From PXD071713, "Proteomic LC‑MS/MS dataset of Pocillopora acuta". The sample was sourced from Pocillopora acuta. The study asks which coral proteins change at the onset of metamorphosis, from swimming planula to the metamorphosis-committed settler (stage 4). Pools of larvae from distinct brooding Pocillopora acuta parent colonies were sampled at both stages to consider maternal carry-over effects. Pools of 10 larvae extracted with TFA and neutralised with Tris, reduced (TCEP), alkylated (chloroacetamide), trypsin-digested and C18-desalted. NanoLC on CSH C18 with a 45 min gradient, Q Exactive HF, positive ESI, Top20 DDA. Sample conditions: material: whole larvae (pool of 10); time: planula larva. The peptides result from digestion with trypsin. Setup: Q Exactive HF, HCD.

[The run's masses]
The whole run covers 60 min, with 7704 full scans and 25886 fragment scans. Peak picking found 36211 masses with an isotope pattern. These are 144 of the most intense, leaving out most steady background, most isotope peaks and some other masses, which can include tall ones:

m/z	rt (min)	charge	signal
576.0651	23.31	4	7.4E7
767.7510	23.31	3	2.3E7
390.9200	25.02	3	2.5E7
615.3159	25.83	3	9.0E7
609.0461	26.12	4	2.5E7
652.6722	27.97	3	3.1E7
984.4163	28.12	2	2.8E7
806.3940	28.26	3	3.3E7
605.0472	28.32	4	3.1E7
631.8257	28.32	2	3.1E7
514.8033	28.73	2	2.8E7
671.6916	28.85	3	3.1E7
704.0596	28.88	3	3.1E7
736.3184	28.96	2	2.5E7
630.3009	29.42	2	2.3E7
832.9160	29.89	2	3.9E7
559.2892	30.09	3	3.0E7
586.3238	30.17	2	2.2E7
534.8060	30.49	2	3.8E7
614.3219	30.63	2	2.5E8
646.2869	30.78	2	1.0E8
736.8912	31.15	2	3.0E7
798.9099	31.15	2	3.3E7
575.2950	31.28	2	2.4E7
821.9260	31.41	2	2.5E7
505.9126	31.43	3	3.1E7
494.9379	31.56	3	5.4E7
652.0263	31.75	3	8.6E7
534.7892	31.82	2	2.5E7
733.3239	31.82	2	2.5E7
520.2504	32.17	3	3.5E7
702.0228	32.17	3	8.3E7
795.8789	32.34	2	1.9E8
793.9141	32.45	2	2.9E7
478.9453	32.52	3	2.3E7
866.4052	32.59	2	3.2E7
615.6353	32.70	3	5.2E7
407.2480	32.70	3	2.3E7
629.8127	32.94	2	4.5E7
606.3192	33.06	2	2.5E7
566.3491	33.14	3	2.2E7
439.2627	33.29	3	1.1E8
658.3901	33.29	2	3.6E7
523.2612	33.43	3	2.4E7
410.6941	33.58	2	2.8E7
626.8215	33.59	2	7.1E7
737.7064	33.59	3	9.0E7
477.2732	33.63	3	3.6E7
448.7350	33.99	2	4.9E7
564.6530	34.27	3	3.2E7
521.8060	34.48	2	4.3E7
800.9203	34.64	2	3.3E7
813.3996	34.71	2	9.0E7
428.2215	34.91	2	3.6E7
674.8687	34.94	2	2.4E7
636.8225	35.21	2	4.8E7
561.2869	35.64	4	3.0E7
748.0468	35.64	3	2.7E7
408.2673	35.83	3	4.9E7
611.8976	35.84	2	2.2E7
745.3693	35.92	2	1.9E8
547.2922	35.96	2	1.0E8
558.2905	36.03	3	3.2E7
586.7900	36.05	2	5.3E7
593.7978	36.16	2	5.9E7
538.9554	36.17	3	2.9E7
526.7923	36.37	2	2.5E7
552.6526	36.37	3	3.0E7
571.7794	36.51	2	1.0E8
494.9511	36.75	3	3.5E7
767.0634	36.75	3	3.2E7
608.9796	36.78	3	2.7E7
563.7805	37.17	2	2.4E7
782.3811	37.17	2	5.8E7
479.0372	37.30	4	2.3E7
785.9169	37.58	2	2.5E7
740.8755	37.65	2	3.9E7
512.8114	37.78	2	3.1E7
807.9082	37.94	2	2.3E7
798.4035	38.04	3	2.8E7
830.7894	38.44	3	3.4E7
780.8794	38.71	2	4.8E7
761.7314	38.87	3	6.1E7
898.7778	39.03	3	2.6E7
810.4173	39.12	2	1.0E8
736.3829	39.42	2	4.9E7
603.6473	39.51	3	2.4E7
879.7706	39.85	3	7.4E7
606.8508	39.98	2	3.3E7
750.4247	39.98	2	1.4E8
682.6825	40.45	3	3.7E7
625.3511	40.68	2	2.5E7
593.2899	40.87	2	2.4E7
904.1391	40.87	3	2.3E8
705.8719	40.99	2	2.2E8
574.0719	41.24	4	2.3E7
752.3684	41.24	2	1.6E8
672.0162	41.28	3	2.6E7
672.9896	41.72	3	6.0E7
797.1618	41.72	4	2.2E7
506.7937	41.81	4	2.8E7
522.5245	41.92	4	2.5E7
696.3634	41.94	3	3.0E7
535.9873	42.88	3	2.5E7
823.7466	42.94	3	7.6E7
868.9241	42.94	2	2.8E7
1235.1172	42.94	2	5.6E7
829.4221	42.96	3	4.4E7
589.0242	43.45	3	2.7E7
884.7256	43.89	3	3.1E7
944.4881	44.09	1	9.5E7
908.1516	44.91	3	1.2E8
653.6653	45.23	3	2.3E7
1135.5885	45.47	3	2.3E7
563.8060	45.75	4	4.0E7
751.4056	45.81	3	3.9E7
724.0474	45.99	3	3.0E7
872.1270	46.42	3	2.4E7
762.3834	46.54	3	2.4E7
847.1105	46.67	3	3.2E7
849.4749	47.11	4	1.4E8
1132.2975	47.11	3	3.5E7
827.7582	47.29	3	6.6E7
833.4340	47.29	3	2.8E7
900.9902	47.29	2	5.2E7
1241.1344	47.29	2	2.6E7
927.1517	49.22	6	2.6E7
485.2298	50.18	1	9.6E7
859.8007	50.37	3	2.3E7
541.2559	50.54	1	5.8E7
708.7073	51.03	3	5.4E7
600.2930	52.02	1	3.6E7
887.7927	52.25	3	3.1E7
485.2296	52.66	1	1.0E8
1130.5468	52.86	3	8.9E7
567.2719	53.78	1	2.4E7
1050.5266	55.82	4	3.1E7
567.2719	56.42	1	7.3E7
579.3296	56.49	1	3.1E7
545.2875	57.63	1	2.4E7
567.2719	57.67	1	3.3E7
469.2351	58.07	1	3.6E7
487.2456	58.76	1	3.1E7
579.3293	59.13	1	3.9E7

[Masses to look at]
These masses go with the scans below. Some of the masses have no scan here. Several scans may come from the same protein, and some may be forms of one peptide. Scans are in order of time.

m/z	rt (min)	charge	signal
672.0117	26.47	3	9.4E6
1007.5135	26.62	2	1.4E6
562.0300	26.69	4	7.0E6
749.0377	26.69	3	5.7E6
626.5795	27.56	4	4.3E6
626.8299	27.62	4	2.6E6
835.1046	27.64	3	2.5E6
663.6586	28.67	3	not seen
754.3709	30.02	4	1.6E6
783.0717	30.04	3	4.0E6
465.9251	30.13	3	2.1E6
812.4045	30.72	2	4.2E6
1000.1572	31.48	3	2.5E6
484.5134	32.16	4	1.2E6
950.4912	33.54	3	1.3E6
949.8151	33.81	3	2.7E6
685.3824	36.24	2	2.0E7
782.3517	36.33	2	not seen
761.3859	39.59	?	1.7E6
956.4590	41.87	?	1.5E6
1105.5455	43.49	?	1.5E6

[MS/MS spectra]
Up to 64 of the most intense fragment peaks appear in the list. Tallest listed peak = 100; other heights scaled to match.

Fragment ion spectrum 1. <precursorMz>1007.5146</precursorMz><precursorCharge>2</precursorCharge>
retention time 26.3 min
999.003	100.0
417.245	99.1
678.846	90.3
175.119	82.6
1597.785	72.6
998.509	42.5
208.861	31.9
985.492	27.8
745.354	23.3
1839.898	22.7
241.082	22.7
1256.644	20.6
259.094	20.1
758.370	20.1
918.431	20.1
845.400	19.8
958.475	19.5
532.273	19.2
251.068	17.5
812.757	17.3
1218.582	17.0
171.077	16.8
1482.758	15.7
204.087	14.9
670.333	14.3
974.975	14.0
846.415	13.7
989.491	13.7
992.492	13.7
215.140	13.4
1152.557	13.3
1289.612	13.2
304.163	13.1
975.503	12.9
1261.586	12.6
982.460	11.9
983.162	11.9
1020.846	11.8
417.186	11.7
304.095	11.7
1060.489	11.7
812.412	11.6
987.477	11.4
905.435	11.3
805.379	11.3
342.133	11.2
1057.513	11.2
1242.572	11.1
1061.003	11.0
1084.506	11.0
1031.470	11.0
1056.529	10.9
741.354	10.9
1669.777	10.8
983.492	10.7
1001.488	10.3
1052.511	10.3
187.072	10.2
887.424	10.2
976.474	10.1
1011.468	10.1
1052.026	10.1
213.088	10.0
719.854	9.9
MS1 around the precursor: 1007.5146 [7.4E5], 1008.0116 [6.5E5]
Fragment assignments: 175.119 (y1), 304.163 (y2), 417.245 (y3), 532.273 (y4), 758.370 (y6), 845.400 (y7), 958.475 (y8), 678.846 (y11++), 215.140 (b2), 1056.529 (b9), 1256.644 (b11), 1482.758 (b13), 1597.785 (b14), 1839.898 (b16), 670.333 (y11-NH3++), 1669.777 (y14-NH3), 998.509 (precursor-H2O++), 999.003 (precursor-NH3++)
Proposed sequence: ITITNDQNRLSPEDIER 99%
From: Endoplasmic reticulum chaperone BIP (Q5FB18, Pocillopora damicornis)

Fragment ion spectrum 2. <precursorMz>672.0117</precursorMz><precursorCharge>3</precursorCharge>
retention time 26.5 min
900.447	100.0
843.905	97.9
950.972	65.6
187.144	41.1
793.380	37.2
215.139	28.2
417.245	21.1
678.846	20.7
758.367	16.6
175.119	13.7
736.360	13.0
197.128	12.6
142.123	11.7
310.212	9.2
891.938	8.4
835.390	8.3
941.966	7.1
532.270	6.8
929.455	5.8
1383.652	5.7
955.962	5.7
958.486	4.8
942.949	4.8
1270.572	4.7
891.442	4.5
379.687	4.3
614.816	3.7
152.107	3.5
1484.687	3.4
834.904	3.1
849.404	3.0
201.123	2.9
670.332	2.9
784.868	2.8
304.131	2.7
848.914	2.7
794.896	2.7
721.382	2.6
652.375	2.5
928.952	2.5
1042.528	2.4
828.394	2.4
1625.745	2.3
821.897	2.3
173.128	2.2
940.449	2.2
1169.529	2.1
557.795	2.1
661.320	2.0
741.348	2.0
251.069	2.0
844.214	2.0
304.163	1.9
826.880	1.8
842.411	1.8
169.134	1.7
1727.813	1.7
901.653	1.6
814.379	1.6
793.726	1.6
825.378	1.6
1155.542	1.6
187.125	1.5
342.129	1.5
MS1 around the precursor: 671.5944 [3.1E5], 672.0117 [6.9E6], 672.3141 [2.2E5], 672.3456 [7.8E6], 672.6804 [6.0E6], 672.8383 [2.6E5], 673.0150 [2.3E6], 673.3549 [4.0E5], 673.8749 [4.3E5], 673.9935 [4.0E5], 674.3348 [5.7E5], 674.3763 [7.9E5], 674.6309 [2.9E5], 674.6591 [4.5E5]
Same neutral mass as scan 1, at another charge and at about the same time. Recurring here: that scan's b2, y1, y2, y3, y4, y6, y8 and y11++.
Fragment assignments: 175.119 (y1), 304.163 (y2), 417.245 (y3), 532.270 (y4), 661.320 (y5), 758.367 (y6), 379.687 (y6++), 958.486 (y8), 557.795 (y9++), 614.816 (y10++), 678.846 (y11++), 736.360 (y12++), 793.380 (y13++), 843.905 (y14++), 950.972 (y16++), 215.139 (b2), 900.447 (b8), 741.348 (y6-NH3), 670.332 (y11-NH3++), 784.868 (y13-NH3++), 834.904 (y14-H2O++), 835.390 (y14-NH3++), 891.442 (y15-H2O++), 891.938 (y15-NH3++), 941.966 (y16-H2O++), 197.128 (b2-H2O), 310.212 (b3-H2O), 187.144 (a2), 173.128 (internal LS-CO), 201.123 (internal LS), 342.129 (internal PED)
Proposed sequence: ITITNDQNRLSPEDIER 99%
From: Endoplasmic reticulum chaperone BIP (Q5FB18, Pocillopora damicornis)

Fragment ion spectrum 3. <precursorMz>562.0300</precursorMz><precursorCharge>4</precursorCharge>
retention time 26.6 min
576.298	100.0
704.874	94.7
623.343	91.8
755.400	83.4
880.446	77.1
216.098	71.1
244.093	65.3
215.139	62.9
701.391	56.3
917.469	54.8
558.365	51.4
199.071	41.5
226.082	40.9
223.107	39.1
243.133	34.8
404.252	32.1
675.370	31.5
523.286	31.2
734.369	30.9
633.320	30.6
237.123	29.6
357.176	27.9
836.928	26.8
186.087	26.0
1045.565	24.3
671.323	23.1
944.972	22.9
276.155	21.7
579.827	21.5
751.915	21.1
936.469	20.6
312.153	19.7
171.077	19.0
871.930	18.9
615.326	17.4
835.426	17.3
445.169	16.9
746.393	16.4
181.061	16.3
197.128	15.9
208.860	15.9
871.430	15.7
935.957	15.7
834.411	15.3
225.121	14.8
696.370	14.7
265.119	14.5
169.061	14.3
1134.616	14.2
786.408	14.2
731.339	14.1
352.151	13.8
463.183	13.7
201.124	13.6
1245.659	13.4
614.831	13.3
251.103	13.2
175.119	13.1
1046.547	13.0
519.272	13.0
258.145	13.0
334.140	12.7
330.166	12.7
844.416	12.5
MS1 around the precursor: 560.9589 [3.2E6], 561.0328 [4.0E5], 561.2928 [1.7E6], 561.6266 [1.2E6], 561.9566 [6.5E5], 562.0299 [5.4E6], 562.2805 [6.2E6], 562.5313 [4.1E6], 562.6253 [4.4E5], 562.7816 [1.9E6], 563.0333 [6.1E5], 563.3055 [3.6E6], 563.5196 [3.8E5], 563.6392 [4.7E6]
Fragment assignments: 276.155 (y2), 404.252 (y3), 519.272 (y4), 576.298 (y5), 675.370 (y6), 917.469 (y8), 1045.565 (y9), 523.286 (y9++), 579.827 (y10++), 623.343 (y11++), 704.874 (y12++), 755.400 (y13++), 836.928 (y14++), 880.446 (y15++), 944.972 (y16++), 244.093 (b2), 357.176 (b3), 258.145 (y2-H2O), 614.831 (y11-NH3++), 746.393 (y13-H2O++), 871.930 (y15-NH3++), 935.957 (y16-H2O++), 226.082 (b2-H2O), 216.098 (a2), 201.124 (internal SL), 215.139 (internal EL-CO), 223.107 (internal SY-CO), 225.121 (internal EL-H2O), 237.123 (internal YT-CO), 243.133 (internal EL), 251.103 (internal SY), 265.119 (internal YT), 312.153 (internal LES-H2O), 330.166 (internal LES), 334.140 (internal SYT-H2O), 352.151 (internal SYT)
Proposed sequence: NELESYTYSLKNQVGDKEK 99%
From: Endoplasmic reticulum chaperone BIP (Q5FB18, Pocillopora damicornis)

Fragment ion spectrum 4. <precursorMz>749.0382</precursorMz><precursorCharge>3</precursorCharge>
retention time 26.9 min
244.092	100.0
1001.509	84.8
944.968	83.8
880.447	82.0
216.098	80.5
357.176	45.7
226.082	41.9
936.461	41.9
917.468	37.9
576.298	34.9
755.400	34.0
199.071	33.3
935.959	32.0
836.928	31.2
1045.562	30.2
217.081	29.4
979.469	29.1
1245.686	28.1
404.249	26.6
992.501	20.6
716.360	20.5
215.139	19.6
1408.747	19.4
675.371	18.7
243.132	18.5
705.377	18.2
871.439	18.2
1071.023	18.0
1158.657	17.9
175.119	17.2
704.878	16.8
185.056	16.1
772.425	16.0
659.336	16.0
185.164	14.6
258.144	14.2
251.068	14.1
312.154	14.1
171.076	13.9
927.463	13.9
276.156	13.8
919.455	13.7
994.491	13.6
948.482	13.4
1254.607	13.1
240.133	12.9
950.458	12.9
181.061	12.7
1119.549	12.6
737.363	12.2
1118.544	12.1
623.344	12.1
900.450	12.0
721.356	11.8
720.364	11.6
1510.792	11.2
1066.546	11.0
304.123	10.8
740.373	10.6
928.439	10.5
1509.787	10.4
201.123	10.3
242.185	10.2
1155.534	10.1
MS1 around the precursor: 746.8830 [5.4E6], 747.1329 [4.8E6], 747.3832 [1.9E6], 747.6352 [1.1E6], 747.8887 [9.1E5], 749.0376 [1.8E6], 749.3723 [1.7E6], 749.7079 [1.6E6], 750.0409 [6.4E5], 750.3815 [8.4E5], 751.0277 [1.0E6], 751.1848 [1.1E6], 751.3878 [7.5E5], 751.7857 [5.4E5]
The same neutral mass as scan 3, in a different charge state and at about the same time. Recurring here: that scan's y8, y9, y11++, y12++, y13++, y14++, y15++ and y16++.
Fragment assignments: 276.156 (y2), 404.249 (y3), 576.298 (y5), 675.371 (y6), 917.468 (y8), 1045.562 (y9), 1158.657 (y10), 1245.686 (y11), 623.344 (y11++), 1408.747 (y12), 704.878 (y12++), 1509.787 (y13), 755.400 (y13++), 836.928 (y14++), 880.447 (y15++), 944.968 (y16++), 1001.509 (y17++), 244.092 (b2), 357.176 (b3), 258.144 (y2-H2O), 900.450 (y8-NH3), 871.439 (y15-H2O++), 935.959 (y16-H2O++), 936.461 (y16-NH3++), 992.501 (y17-H2O++), 226.082 (b2-H2O), 216.098 (a2), 199.071 (internal ES-H2O), 201.123 (internal SL), 215.139 (internal EL-CO), 217.081 (internal ES), 242.185 (internal LK), 243.132 (internal EL), 705.377 (y12++ M+1), 1510.792 (y13 M+1)
Proposed sequence: NELESYTYSLKNQVGDKEK 99%
From: Endoplasmic reticulum chaperone BIP (Q5FB18, Pocillopora damicornis)

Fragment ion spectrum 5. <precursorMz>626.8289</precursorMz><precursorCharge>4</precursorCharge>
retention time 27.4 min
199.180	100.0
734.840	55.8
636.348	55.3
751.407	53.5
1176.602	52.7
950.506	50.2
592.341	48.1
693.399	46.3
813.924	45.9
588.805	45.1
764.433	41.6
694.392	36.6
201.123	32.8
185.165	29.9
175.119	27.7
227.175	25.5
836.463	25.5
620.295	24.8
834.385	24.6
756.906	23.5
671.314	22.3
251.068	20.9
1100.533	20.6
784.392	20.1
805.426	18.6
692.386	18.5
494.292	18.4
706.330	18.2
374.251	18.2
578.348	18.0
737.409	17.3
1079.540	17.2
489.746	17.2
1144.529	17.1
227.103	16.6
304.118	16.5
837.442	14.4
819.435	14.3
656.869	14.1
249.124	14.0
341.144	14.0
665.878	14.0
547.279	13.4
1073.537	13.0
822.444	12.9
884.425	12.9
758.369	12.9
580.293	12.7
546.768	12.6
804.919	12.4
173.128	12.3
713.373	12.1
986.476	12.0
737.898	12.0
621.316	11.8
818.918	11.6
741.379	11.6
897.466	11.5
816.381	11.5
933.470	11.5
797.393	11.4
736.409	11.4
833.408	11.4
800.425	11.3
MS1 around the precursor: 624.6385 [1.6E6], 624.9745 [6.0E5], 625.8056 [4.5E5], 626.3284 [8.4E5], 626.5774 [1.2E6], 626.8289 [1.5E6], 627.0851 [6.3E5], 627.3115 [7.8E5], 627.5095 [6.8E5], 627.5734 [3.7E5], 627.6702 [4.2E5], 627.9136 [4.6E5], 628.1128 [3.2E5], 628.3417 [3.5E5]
Fragment assignments: 175.119 (y1), 374.251 (y3), 636.348 (y5), 836.463 (y7), 950.506 (y8), 1079.540 (y9), 1176.602 (y10), 588.805 (y10++), 227.175 (b2), 819.435 (y7-NH3), 580.293 (y10-NH3++), 751.407 (b8-H2O), 199.180 (a2), 341.144 (internal NPE)
Proposed sequence: LIGDGAKNQLTTNPENTVFDAKR via the M+2 peak 75%; else LIGDGAKNQLTTN[+0.9840]PENTVFDAKR via the M+1 peak 10%
From: Endoplasmic reticulum chaperone BIP (Q5FB18, Pocillopora damicornis)

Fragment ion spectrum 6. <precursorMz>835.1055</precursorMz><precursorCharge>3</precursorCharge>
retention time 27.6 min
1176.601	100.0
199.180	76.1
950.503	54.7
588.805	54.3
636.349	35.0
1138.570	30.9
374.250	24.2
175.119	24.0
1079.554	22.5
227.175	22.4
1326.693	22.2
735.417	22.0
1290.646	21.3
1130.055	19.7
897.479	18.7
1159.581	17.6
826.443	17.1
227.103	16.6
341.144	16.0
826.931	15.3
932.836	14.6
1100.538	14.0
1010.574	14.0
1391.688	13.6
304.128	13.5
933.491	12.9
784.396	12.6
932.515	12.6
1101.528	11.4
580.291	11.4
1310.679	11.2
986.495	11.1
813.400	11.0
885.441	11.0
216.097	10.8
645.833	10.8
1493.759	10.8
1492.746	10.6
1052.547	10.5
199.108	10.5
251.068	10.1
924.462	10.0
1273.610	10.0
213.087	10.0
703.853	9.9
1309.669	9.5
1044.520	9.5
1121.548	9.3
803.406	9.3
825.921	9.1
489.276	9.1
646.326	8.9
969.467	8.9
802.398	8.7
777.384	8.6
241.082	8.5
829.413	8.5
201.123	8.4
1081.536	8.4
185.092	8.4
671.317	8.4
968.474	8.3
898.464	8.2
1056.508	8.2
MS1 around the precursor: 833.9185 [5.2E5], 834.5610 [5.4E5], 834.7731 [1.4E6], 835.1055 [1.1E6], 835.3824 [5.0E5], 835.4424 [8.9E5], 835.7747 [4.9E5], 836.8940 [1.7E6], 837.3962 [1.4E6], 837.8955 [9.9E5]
Fragment assignments: 175.119 (y1), 374.250 (y3), 489.276 (y4), 636.349 (y5), 735.417 (y6), 950.503 (y8), 1079.554 (y9), 1176.601 (y10), 588.805 (y10++), 1290.646 (y11), 645.833 (y11++), 1391.688 (y12), 1492.746 (y13), 803.406 (y14++), 924.462 (y16++), 1052.547 (y19++), 1138.570 (y21++), 227.175 (b2), 897.479 (b9), 1010.574 (b10), 1326.693 (b13), 1100.538 (b21++), 933.491 (y8-NH3), 1159.581 (y10-NH3), 580.291 (y10-NH3++), 1273.610 (y11-NH3), 1101.528 (y20-NH3++), 1130.055 (y21-NH3++), 1309.669 (b13-NH3), 1056.508 (b20-NH3++), 199.180 (a2), 199.108 (internal PE-CO), 201.123 (internal TV), 216.097 (internal TN), 227.103 (internal PE), 341.144 (internal NPE), 1310.679 (b13-NH3 M+1), 1493.759 (y13 M+1)
Proposed sequence: LIGDGAKNQLTTNPENTVFDAKR via the M+1 peak 99%
From: Endoplasmic reticulum chaperone BIP (Q5FB18, Pocillopora damicornis)

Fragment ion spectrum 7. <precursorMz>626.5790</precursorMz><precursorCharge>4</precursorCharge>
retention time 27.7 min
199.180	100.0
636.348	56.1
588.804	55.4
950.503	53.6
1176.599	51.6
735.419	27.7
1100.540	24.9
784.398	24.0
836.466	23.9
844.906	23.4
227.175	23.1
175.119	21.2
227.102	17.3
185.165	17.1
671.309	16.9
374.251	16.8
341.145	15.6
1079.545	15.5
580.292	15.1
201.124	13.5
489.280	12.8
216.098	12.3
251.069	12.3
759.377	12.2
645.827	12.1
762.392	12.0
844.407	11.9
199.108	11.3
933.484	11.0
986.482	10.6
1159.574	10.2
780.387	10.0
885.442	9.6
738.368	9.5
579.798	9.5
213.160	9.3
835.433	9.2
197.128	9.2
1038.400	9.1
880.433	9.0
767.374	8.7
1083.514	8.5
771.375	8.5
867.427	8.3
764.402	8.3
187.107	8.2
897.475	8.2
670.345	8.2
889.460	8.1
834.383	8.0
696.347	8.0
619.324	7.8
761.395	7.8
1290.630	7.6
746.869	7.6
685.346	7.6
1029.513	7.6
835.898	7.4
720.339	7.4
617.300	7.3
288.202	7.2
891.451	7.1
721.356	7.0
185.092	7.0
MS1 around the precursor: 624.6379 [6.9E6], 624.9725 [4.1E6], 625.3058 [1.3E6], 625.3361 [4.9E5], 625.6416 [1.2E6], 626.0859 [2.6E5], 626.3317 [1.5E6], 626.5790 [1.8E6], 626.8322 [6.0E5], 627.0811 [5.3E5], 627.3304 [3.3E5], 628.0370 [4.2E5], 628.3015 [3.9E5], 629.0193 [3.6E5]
Fragment assignments: 175.119 (y1), 374.251 (y3), 489.280 (y4), 636.348 (y5), 735.419 (y6), 836.466 (y7), 950.503 (y8), 1079.545 (y9), 1176.599 (y10), 588.804 (y10++), 1290.630 (y11), 645.827 (y11++), 696.347 (y12++), 746.869 (y13++), 867.427 (y15++), 759.377 (y21+++), 227.175 (b2), 897.475 (b9), 1100.540 (b21++), 619.324 (y5-NH3), 933.484 (y8-NH3), 1159.574 (y10-NH3), 579.798 (y10-H2O++), 580.292 (y10-NH3++), 738.368 (y13-NH3++), 199.180 (a2), 199.108 (internal PE-CO), 201.124 (internal TV), 216.098 (internal TN), 227.102 (internal PE), 341.145 (internal NPE)
Proposed sequence: LIGDGAKNQLTTNPENTVFDAKR via the M+1 peak 98%
From: Endoplasmic reticulum chaperone BIP (Q5FB18, Pocillopora damicornis)

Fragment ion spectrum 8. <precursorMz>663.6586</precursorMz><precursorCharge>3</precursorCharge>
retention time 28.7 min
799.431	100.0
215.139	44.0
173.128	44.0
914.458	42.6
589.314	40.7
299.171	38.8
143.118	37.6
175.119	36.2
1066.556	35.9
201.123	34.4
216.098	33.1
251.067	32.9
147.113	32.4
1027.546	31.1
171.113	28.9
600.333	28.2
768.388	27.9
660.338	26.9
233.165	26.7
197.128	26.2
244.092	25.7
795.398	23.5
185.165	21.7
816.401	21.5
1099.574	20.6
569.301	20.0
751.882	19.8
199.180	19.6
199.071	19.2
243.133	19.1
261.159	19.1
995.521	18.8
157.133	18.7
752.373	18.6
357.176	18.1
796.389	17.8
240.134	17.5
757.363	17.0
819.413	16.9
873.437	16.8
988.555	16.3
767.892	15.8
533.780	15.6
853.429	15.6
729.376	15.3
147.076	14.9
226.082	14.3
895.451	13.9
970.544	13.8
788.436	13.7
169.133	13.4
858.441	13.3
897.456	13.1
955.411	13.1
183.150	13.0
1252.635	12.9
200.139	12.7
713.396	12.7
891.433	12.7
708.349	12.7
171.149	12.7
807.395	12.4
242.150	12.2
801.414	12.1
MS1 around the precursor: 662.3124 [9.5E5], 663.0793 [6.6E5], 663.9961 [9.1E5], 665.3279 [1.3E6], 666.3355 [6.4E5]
Fragment assignments: 147.113 (y1), 660.338 (y6), 788.436 (y7), 988.555 (y9), 1252.635 (y11), 708.349 (y12++), 751.882 (y13++), 816.401 (y14++), 244.092 (b2), 357.176 (b3), 970.544 (y9-H2O), 807.395 (y14-H2O++), 226.082 (b2-H2O), 216.098 (a2)
Proposed sequence: NELESYTYSLKNQVGDK via the M+1 peak 99%
From: Endoplasmic reticulum chaperone BIP (Q5FB18, Pocillopora damicornis)

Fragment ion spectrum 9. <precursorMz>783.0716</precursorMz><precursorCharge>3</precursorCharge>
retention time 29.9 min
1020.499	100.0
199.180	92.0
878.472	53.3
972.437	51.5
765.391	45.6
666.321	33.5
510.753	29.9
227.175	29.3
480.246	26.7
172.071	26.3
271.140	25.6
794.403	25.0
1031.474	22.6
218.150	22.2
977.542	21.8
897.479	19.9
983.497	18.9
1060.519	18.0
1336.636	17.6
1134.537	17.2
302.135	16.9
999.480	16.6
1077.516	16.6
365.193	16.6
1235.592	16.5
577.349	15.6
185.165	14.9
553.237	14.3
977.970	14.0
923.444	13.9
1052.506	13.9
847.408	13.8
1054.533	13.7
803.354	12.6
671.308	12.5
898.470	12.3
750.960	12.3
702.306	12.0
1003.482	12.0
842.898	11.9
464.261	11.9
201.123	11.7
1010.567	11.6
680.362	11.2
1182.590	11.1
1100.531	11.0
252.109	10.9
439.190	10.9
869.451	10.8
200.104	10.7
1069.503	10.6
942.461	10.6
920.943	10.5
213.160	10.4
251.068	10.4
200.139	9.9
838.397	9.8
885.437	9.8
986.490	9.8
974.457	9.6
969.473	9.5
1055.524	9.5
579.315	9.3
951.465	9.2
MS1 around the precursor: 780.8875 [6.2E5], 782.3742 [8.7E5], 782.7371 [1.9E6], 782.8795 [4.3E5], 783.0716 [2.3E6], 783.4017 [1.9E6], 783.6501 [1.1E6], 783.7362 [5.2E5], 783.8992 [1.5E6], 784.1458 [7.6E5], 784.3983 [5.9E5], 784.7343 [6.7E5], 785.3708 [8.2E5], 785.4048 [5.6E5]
Fragment assignments: 218.150 (y2), 480.246 (y4), 579.315 (y5), 680.362 (y6), 794.403 (y7), 923.444 (y8), 1020.499 (y9), 510.753 (y9++), 1134.537 (y10), 1235.592 (y11), 1336.636 (y12), 1060.519 (y20++), 227.175 (b2), 897.479 (b9), 1010.567 (b10), 200.139 (y2-H2O), 201.123 (y2-NH3), 1003.482 (y9-NH3), 199.180 (a2)
Proposed sequence: LIGDGAKNQLTTNPENTVFDAK via the M+1 peak 99%
From: Endoplasmic reticulum chaperone BIP (Q5FB18, Pocillopora damicornis)

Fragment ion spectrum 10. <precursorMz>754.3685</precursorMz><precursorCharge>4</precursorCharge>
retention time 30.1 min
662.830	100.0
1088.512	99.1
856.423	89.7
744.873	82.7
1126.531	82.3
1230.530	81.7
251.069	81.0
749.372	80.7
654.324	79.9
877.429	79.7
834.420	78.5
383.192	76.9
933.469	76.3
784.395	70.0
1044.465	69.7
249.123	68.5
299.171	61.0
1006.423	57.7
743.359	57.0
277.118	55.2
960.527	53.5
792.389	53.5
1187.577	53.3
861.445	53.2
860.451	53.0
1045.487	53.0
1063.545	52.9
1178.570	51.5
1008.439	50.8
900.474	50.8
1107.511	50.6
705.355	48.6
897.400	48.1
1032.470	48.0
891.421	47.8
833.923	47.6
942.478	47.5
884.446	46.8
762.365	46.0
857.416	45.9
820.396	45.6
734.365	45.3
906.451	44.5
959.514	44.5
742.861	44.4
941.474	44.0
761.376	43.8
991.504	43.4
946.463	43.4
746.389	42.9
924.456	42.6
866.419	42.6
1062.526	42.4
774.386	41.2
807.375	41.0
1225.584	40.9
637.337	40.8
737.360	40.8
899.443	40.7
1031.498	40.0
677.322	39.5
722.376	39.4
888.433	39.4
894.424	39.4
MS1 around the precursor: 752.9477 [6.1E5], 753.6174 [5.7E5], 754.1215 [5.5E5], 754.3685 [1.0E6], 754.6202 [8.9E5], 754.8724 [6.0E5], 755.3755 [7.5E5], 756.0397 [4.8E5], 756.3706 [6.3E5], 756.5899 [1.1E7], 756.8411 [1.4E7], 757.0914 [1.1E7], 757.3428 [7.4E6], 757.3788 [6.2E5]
Fragment assignments: 834.420 (y7), 1126.531 (y9), 1225.584 (y10), 677.322 (y11++), 784.395 (y13++), 833.923 (y14++), 884.446 (y15++), 941.474 (y16++), 1062.526 (y18++), 299.171 (b3), 705.355 (b7), 891.421 (b9), 1230.530 (b12-NH3)
Proposed sequence: AQVFSTAADNQNTVTIQVYEGERPM[+15.9949]TK 90%
From: Endoplasmic reticulum chaperone BIP (Q5FB18, Pocillopora damicornis)

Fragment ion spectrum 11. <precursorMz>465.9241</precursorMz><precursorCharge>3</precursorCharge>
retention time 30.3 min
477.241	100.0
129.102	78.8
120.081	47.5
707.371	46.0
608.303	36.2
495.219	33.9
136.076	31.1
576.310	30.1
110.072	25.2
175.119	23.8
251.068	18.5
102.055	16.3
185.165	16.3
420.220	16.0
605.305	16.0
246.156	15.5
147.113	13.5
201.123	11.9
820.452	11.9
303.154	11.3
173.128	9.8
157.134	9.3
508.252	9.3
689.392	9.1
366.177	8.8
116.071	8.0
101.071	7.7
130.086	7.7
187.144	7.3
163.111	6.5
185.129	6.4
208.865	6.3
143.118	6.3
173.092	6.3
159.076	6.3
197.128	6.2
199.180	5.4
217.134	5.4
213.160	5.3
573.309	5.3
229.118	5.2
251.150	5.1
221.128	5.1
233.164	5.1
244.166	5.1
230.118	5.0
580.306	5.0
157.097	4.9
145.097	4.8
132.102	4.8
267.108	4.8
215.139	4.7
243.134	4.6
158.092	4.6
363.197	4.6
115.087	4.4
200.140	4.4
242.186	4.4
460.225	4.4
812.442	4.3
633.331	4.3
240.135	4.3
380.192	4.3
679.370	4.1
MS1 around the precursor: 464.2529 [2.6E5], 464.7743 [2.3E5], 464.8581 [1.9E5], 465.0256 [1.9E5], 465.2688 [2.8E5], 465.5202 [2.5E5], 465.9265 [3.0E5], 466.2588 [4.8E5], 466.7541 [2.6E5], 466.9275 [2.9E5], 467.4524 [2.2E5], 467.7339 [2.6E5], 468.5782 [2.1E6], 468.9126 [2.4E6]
Fragment assignments: 175.119 (y1), 363.197 (y3), 420.220 (y4), 477.241 (y5), 576.310 (y6), 689.392 (y7), 229.118 (b2), 366.177 (b3), 495.219 (b4), 608.303 (b5), 707.371 (b6), 820.452 (b7), 158.092 (y1-NH3), 230.118 (y5-H2O++), 201.123 (a2), 580.306 (a5), 129.102 (internal VG-CO), 157.097 (internal VG), 185.165 (internal IV-CO), 213.160 (internal IV), 215.139 (internal EI-CO), 243.134 (internal EI), 251.150 (internal IH), 267.108 (internal HE), 380.192 (internal IHE), 102.055 (imm. E), 110.072 (imm. H)
Proposed sequence: DIHEIVLVGGSTR 99%
From: Endoplasmic reticulum chaperone BIP (Q5FB18, Pocillopora damicornis)

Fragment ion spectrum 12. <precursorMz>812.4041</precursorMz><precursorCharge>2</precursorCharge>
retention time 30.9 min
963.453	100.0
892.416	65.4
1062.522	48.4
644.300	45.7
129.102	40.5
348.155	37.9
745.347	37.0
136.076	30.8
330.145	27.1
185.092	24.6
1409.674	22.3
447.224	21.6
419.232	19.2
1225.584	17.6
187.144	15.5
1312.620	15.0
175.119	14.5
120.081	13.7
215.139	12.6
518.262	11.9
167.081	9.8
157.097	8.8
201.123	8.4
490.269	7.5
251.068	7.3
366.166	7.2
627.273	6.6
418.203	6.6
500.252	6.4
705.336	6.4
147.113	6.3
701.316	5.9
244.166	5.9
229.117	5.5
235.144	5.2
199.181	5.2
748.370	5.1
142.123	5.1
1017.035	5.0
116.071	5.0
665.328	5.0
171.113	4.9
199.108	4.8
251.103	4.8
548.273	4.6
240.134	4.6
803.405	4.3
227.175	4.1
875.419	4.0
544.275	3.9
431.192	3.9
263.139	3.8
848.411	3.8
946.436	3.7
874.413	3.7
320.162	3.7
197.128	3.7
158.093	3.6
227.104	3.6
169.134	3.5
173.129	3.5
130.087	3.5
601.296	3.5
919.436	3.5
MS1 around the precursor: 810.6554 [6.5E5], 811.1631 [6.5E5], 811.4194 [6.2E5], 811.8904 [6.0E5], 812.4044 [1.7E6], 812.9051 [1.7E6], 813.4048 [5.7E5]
Fragment assignments: 175.119 (y1), 418.203 (y3), 644.300 (y5), 745.347 (y6), 892.416 (y7), 963.453 (y8), 1062.522 (y9), 1225.584 (y10), 1312.620 (y11), 1409.674 (y12), 705.336 (y12++), 215.139 (b2), 158.093 (y1-NH3), 627.273 (y5-NH3), 874.413 (y7-H2O), 946.436 (y8-NH3), 197.128 (b2-H2O), 544.275 (b5-H2O), 187.144 (a2), 803.405 (precursor-H2O++), 157.097 (internal PS-CO), 167.081 (internal PS-H2O), 171.113 (internal VA), 185.092 (internal PS), 199.108 (internal TP), 227.104 (internal PE), 235.144 (internal YV-CO), 251.103 (internal SY), 263.139 (internal YV), 320.162 (internal AFT), 330.145 (internal PSY-H2O), 348.155 (internal PSY), 419.232 (internal VAFT), 447.224 (internal PSYV), 518.262 (internal PSYVA), 665.328 (internal PSYVAF), 120.081 (imm. F), 136.076 (imm. Y), 875.419 (y7-H2O M+1)
Proposed sequence: ITPSYVAFTPENER 99%
From: Endoplasmic reticulum chaperone BIP (Q5FB18, Pocillopora damicornis)

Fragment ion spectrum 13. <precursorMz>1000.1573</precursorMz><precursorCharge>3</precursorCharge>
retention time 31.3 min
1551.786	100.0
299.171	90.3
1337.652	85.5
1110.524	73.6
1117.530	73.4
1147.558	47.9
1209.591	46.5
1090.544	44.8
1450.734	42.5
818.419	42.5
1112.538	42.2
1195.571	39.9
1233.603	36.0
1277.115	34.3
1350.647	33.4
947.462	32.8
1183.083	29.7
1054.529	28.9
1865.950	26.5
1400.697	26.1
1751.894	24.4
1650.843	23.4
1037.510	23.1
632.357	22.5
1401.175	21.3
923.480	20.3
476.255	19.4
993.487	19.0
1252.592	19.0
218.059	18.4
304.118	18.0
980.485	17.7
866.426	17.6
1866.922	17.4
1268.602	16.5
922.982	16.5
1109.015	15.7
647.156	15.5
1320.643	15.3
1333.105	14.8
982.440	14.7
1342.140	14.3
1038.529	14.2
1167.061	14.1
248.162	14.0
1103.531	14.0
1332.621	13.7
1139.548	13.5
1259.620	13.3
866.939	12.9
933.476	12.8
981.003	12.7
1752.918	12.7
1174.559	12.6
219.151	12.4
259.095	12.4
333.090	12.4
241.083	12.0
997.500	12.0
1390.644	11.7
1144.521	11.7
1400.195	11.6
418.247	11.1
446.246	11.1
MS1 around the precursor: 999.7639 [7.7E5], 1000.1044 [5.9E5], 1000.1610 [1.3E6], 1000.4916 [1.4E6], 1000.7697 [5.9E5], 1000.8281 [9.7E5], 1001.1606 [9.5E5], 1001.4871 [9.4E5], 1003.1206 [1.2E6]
Against scan 10, this peptide measures about 15.99 Da lighter. The peaks in common include that scan's b3. Shifted by that mass, divided by the ion's charge: that scan's y7 to 818.419, y9 to 1110.524, y10 to 1209.591, y16++ to 933.476, y18++ to 1054.529.
Fragment assignments: 248.162 (y2), 476.255 (y4), 632.357 (y5), 818.419 (y7), 947.462 (y8), 1110.524 (y9), 1209.591 (y10), 1337.652 (y11), 1450.734 (y12), 1551.786 (y13), 1650.843 (y14), 1751.894 (y15), 1865.950 (y16), 933.476 (y16++), 997.500 (y17++), 1054.529 (y18++), 1147.558 (y20++), 1183.083 (y21++), 1233.603 (y22++), 1277.115 (y23++), 1350.647 (y24++), 1400.195 (y25++), 299.171 (b3), 446.246 (b4), 1320.643 (y11-NH3), 1103.531 (y19-NH3++), 1174.559 (y21-NH3++), 1268.602 (y23-NH3++), 1342.140 (y24-NH3++), 418.247 (a4), 1400.697 (y25++ M+1)
Proposed sequence: AQVFSTAADNQNTVTIQVYEGERPMTK 99%
From: Endoplasmic reticulum chaperone BIP (Q5FB18, Pocillopora damicornis)

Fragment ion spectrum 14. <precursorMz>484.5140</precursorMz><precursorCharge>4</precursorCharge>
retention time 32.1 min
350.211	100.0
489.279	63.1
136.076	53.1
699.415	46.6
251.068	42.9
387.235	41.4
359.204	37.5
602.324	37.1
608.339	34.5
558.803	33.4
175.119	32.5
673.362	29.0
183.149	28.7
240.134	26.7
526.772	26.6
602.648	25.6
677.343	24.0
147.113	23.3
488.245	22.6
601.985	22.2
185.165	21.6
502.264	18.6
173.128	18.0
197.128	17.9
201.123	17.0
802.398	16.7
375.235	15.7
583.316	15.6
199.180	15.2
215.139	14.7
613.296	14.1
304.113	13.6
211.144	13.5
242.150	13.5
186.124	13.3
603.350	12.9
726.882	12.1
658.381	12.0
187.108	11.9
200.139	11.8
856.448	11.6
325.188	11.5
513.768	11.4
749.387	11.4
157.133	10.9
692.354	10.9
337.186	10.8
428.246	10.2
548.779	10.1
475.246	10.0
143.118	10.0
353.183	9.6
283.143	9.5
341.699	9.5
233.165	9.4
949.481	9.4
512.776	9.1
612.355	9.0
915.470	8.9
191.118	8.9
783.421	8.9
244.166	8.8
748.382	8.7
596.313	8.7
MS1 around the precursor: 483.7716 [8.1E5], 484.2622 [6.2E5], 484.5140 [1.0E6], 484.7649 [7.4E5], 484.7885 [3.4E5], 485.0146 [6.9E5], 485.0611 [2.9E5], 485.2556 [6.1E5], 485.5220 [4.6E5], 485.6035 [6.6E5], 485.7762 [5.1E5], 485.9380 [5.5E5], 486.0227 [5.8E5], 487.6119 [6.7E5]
Fragment assignments: 175.119 (y1), 359.204 (y3), 488.245 (y4), 673.362 (y6), 337.186 (y6++), 802.398 (y7), 949.481 (y8), 475.246 (y8++), 548.779 (y9++), 613.296 (y10++), 677.343 (y11++), 726.882 (y12++), 783.421 (y13++), 242.150 (b2), 353.183 (b3-NH3), 558.803 (b9-NH3++)
Proposed sequence: IQQLVKEFFEGKEPSR 99%
From: Endoplasmic reticulum chaperone BIP (Q5FB18, Pocillopora damicornis)

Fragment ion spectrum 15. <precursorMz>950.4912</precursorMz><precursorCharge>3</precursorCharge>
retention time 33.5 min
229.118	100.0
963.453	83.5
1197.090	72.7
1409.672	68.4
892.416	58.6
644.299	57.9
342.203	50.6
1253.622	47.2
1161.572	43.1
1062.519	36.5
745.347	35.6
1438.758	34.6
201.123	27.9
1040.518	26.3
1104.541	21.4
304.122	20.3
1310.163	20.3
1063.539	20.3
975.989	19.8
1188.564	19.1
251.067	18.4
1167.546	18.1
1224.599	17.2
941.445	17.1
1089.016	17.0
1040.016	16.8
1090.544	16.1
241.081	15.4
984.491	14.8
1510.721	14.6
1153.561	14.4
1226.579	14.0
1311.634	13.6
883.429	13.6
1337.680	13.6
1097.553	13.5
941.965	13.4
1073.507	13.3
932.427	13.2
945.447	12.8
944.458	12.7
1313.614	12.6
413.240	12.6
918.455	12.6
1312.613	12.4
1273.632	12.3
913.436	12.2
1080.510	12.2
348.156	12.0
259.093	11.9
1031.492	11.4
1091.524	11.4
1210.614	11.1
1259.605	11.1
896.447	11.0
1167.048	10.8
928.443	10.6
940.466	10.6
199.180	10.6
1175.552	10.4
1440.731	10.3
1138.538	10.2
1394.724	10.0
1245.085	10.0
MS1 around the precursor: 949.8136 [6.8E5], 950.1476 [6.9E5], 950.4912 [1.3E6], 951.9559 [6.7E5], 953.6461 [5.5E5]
Fragment assignments: 644.299 (y5), 745.347 (y6), 892.416 (y7), 963.453 (y8), 1062.519 (y9), 1312.613 (y11), 1409.672 (y12), 1510.721 (y13), 975.989 (y17++), 1040.016 (y18++), 1104.541 (y19++), 1253.622 (y22++), 1310.163 (y23++), 229.118 (b2), 342.203 (b3), 1438.758 (b13), 945.447 (y8-H2O), 1188.564 (y21-NH3++), 201.123 (a2), 348.156 (internal PSY), 1040.518 (y18++ M+1), 1313.614 (y11 M+1)
Proposed sequence: VEIIANEQGNRITPSYVAFTPENER via the M+2 peak 90%
From: Endoplasmic reticulum chaperone BIP (Q5FB18, Pocillopora damicornis)

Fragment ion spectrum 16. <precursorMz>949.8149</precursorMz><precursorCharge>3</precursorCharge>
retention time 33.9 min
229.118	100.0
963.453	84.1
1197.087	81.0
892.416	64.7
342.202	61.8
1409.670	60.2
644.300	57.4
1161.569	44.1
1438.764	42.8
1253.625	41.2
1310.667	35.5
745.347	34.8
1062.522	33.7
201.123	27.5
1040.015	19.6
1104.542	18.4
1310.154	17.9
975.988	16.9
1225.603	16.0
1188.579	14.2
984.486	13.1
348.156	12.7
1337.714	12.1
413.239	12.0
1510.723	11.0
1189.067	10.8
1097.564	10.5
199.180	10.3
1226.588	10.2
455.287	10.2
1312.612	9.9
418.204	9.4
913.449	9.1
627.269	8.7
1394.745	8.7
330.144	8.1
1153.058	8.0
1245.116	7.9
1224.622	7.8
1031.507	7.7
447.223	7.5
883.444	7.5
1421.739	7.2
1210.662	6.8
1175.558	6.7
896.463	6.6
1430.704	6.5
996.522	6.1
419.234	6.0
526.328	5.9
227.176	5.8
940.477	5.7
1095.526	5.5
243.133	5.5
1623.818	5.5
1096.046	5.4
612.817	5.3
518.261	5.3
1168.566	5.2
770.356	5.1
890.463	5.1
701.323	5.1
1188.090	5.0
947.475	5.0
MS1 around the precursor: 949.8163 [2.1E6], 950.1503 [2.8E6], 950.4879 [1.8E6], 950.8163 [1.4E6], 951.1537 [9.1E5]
Relative to scan 12, this peptide measures about 1223.63 Da heavier. Recurring here: scan 12's y3, y5, y6, y7, y8, y9, y11 and y12. Shifted by that mass: that scan's b2 to 1438.764 (b13 here).
Fragment assignments: 418.204 (y3), 644.300 (y5), 745.347 (y6), 892.416 (y7), 963.453 (y8), 1062.522 (y9), 1312.612 (y11), 1409.670 (y12), 1510.723 (y13), 1623.818 (y14), 890.463 (y15++), 947.475 (y16++), 975.988 (y17++), 1040.015 (y18++), 1104.542 (y19++), 1161.569 (y20++), 1197.087 (y21++), 1253.625 (y22++), 1310.154 (y23++), 229.118 (b2), 342.202 (b3), 455.287 (b4), 526.328 (b5), 1224.622 (b11), 612.817 (b11++), 1337.714 (b12), 1438.764 (b13), 627.269 (y5-NH3), 1031.507 (y18-NH3++), 1095.526 (y19-H2O++), 1153.058 (y20-NH3++), 1188.579 (y21-NH3++), 1245.116 (y22-NH3++), 1421.739 (b13-NH3), 201.123 (a2), 199.180 (internal II-CO), 227.176 (internal II), 243.133 (internal EI), 330.144 (internal PSY-H2O), 348.156 (internal PSY), 447.223 (internal PSYV), 518.261 (internal PSYVA), 1310.667 (y23++ M+1)
Proposed sequence: VEIIANEQGNRITPSYVAFTPENER 99%
From: Endoplasmic reticulum chaperone BIP (Q5FB18, Pocillopora damicornis)

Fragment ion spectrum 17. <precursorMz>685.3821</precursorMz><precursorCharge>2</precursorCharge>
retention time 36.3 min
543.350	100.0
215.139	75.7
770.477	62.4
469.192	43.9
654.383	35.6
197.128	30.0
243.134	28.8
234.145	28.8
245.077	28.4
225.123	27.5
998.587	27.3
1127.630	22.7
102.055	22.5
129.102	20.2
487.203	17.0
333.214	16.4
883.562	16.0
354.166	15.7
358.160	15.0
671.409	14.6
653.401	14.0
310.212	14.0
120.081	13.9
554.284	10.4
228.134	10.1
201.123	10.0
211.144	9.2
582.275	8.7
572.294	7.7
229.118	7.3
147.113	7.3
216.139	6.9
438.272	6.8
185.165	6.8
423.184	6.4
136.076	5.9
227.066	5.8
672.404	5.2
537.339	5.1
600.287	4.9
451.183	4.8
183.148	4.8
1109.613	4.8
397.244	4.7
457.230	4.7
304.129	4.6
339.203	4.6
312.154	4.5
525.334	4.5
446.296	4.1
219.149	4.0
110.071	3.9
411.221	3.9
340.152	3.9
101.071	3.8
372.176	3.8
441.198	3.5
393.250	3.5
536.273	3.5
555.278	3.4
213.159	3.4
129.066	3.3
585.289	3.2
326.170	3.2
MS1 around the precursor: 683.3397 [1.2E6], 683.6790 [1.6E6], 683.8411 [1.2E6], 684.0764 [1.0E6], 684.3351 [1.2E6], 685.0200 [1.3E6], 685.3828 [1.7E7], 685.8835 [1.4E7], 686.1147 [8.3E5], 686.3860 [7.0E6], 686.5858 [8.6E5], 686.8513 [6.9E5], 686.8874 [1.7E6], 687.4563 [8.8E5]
Fragment assignments: 147.113 (y1), 234.145 (y2), 333.214 (y3), 446.296 (y4), 543.350 (y5), 671.409 (y6), 770.477 (y7), 883.562 (y8), 998.587 (y9), 1127.630 (y10), 243.134 (b2), 372.176 (b3), 487.203 (b4), 600.287 (b5), 129.102 (y1-H2O), 525.334 (y5-H2O), 653.401 (y6-H2O), 654.383 (y6-NH3), 1109.613 (y10-H2O), 225.123 (b2-H2O), 354.166 (b3-H2O), 469.192 (b4-H2O), 582.275 (b5-H2O), 102.055 (a1), 215.139 (a2), 572.294 (a5), 183.148 (internal PL-CO), 185.165 (internal IV-CO), 201.123 (internal DI-CO), 211.144 (internal PL), 213.159 (internal IV), 227.066 (internal ED-H2O), 228.134 (internal VQ), 229.118 (internal DI), 245.077 (internal ED), 310.212 (internal PLV), 339.203 (internal QPL), 340.152 (internal LED-H2O), 358.160 (internal LED), 397.244 (internal PLVS), 438.272 (internal IVQP), 457.230 (internal EDIV), 101.071 (imm. Q)
Proposed sequence: ELEDIVQPLVSK 99%
From: Endoplasmic reticulum chaperone BIP (Q5FB18, Pocillopora damicornis)

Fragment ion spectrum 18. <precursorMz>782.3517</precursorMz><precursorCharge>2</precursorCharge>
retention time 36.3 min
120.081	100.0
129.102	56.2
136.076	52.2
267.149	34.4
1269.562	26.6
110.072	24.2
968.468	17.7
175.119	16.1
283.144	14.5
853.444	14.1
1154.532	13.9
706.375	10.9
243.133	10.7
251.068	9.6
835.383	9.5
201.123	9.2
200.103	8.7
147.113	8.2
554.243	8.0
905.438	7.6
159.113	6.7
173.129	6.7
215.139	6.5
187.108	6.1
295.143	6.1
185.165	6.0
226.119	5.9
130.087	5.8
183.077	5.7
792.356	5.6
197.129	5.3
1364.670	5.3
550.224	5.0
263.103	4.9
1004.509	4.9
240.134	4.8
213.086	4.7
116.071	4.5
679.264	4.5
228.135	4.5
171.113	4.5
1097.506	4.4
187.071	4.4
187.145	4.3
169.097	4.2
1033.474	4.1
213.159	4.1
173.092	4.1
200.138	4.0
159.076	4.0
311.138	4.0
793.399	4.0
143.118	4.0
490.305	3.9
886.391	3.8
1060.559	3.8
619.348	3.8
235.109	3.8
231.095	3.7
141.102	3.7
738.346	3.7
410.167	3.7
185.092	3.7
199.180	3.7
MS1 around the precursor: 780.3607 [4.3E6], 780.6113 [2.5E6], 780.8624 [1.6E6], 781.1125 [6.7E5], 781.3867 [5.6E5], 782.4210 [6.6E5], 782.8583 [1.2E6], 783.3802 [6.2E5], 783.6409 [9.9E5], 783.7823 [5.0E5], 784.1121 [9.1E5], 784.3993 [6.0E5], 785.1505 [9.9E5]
Fragment assignments: 175.119 (y1), 490.305 (y4), 619.348 (y5), 706.375 (y6), 853.444 (y7), 968.468 (y8), 1097.506 (y9), 1154.532 (y10), 1269.562 (y11), 295.143 (b2), 410.167 (b3), 267.149 (a2), 120.081 (imm. F)
Proposed sequence: FFDGEDFSETLTR 99%
From: Endoplasmic reticulum chaperone BIP (Q5FB18, Pocillopora damicornis)

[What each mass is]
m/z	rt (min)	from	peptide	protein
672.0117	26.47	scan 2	ITITNDQNRLSPEDIER	Endoplasmic reticulum chaperone BIP (Q5FB18)
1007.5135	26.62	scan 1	ITITNDQNRLSPEDIER	Endoplasmic reticulum chaperone BIP (Q5FB18)
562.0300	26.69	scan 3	NELESYTYSLKNQVGDKEK	Endoplasmic reticulum chaperone BIP (Q5FB18)
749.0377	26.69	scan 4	NELESYTYSLKNQVGDKEK	Endoplasmic reticulum chaperone BIP (Q5FB18)
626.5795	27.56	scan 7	LIGDGAKNQLTTNPENTVFDAKR via the M+1 peak	Endoplasmic reticulum chaperone BIP (Q5FB18)
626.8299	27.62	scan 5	LIGDGAKNQLTTNPENTVFDAKR via the M+2 peak (uncertain)	Endoplasmic reticulum chaperone BIP (Q5FB18)
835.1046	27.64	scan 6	LIGDGAKNQLTTNPENTVFDAKR via the M+1 peak	Endoplasmic reticulum chaperone BIP (Q5FB18)
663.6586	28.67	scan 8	NELESYTYSLKNQVGDK via the M+1 peak	Endoplasmic reticulum chaperone BIP (Q5FB18)
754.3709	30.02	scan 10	AQVFSTAADNQNTVTIQVYEGERPM[+15.9949]TK	Endoplasmic reticulum chaperone BIP (Q5FB18)
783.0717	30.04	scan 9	LIGDGAKNQLTTNPENTVFDAK via the M+1 peak	Endoplasmic reticulum chaperone BIP (Q5FB18)
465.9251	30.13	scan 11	DIHEIVLVGGSTR	Endoplasmic reticulum chaperone BIP (Q5FB18)
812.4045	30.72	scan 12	ITPSYVAFTPENER	Endoplasmic reticulum chaperone BIP (Q5FB18)
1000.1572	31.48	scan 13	AQVFSTAADNQNTVTIQVYEGERPMTK	Endoplasmic reticulum chaperone BIP (Q5FB18)
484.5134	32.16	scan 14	IQQLVKEFFEGKEPSR	Endoplasmic reticulum chaperone BIP (Q5FB18)
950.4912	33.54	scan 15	VEIIANEQGNRITPSYVAFTPENER via the M+2 peak	Endoplasmic reticulum chaperone BIP (Q5FB18)
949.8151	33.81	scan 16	VEIIANEQGNRITPSYVAFTPENER	Endoplasmic reticulum chaperone BIP (Q5FB18)
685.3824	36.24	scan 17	ELEDIVQPLVSK	Endoplasmic reticulum chaperone BIP (Q5FB18)
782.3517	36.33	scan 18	FFDGEDFSETLTR	Endoplasmic reticulum chaperone BIP (Q5FB18)
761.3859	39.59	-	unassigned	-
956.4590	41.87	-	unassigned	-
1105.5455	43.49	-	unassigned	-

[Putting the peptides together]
- Scans 1, 2, 3, 4, 5, 6, 7, 8, 9, 10, 11, 12, 13, 14, 15, 16, 17 and 18: 12 peptides of Endoplasmic reticulum chaperone BIP (Q5FB18, Pocillopora damicornis). These scans cover residues 58-105, 319-331, 362-374, 378-393, 455-481, 531-547, 570-588 and 629-640 of its 669 residues.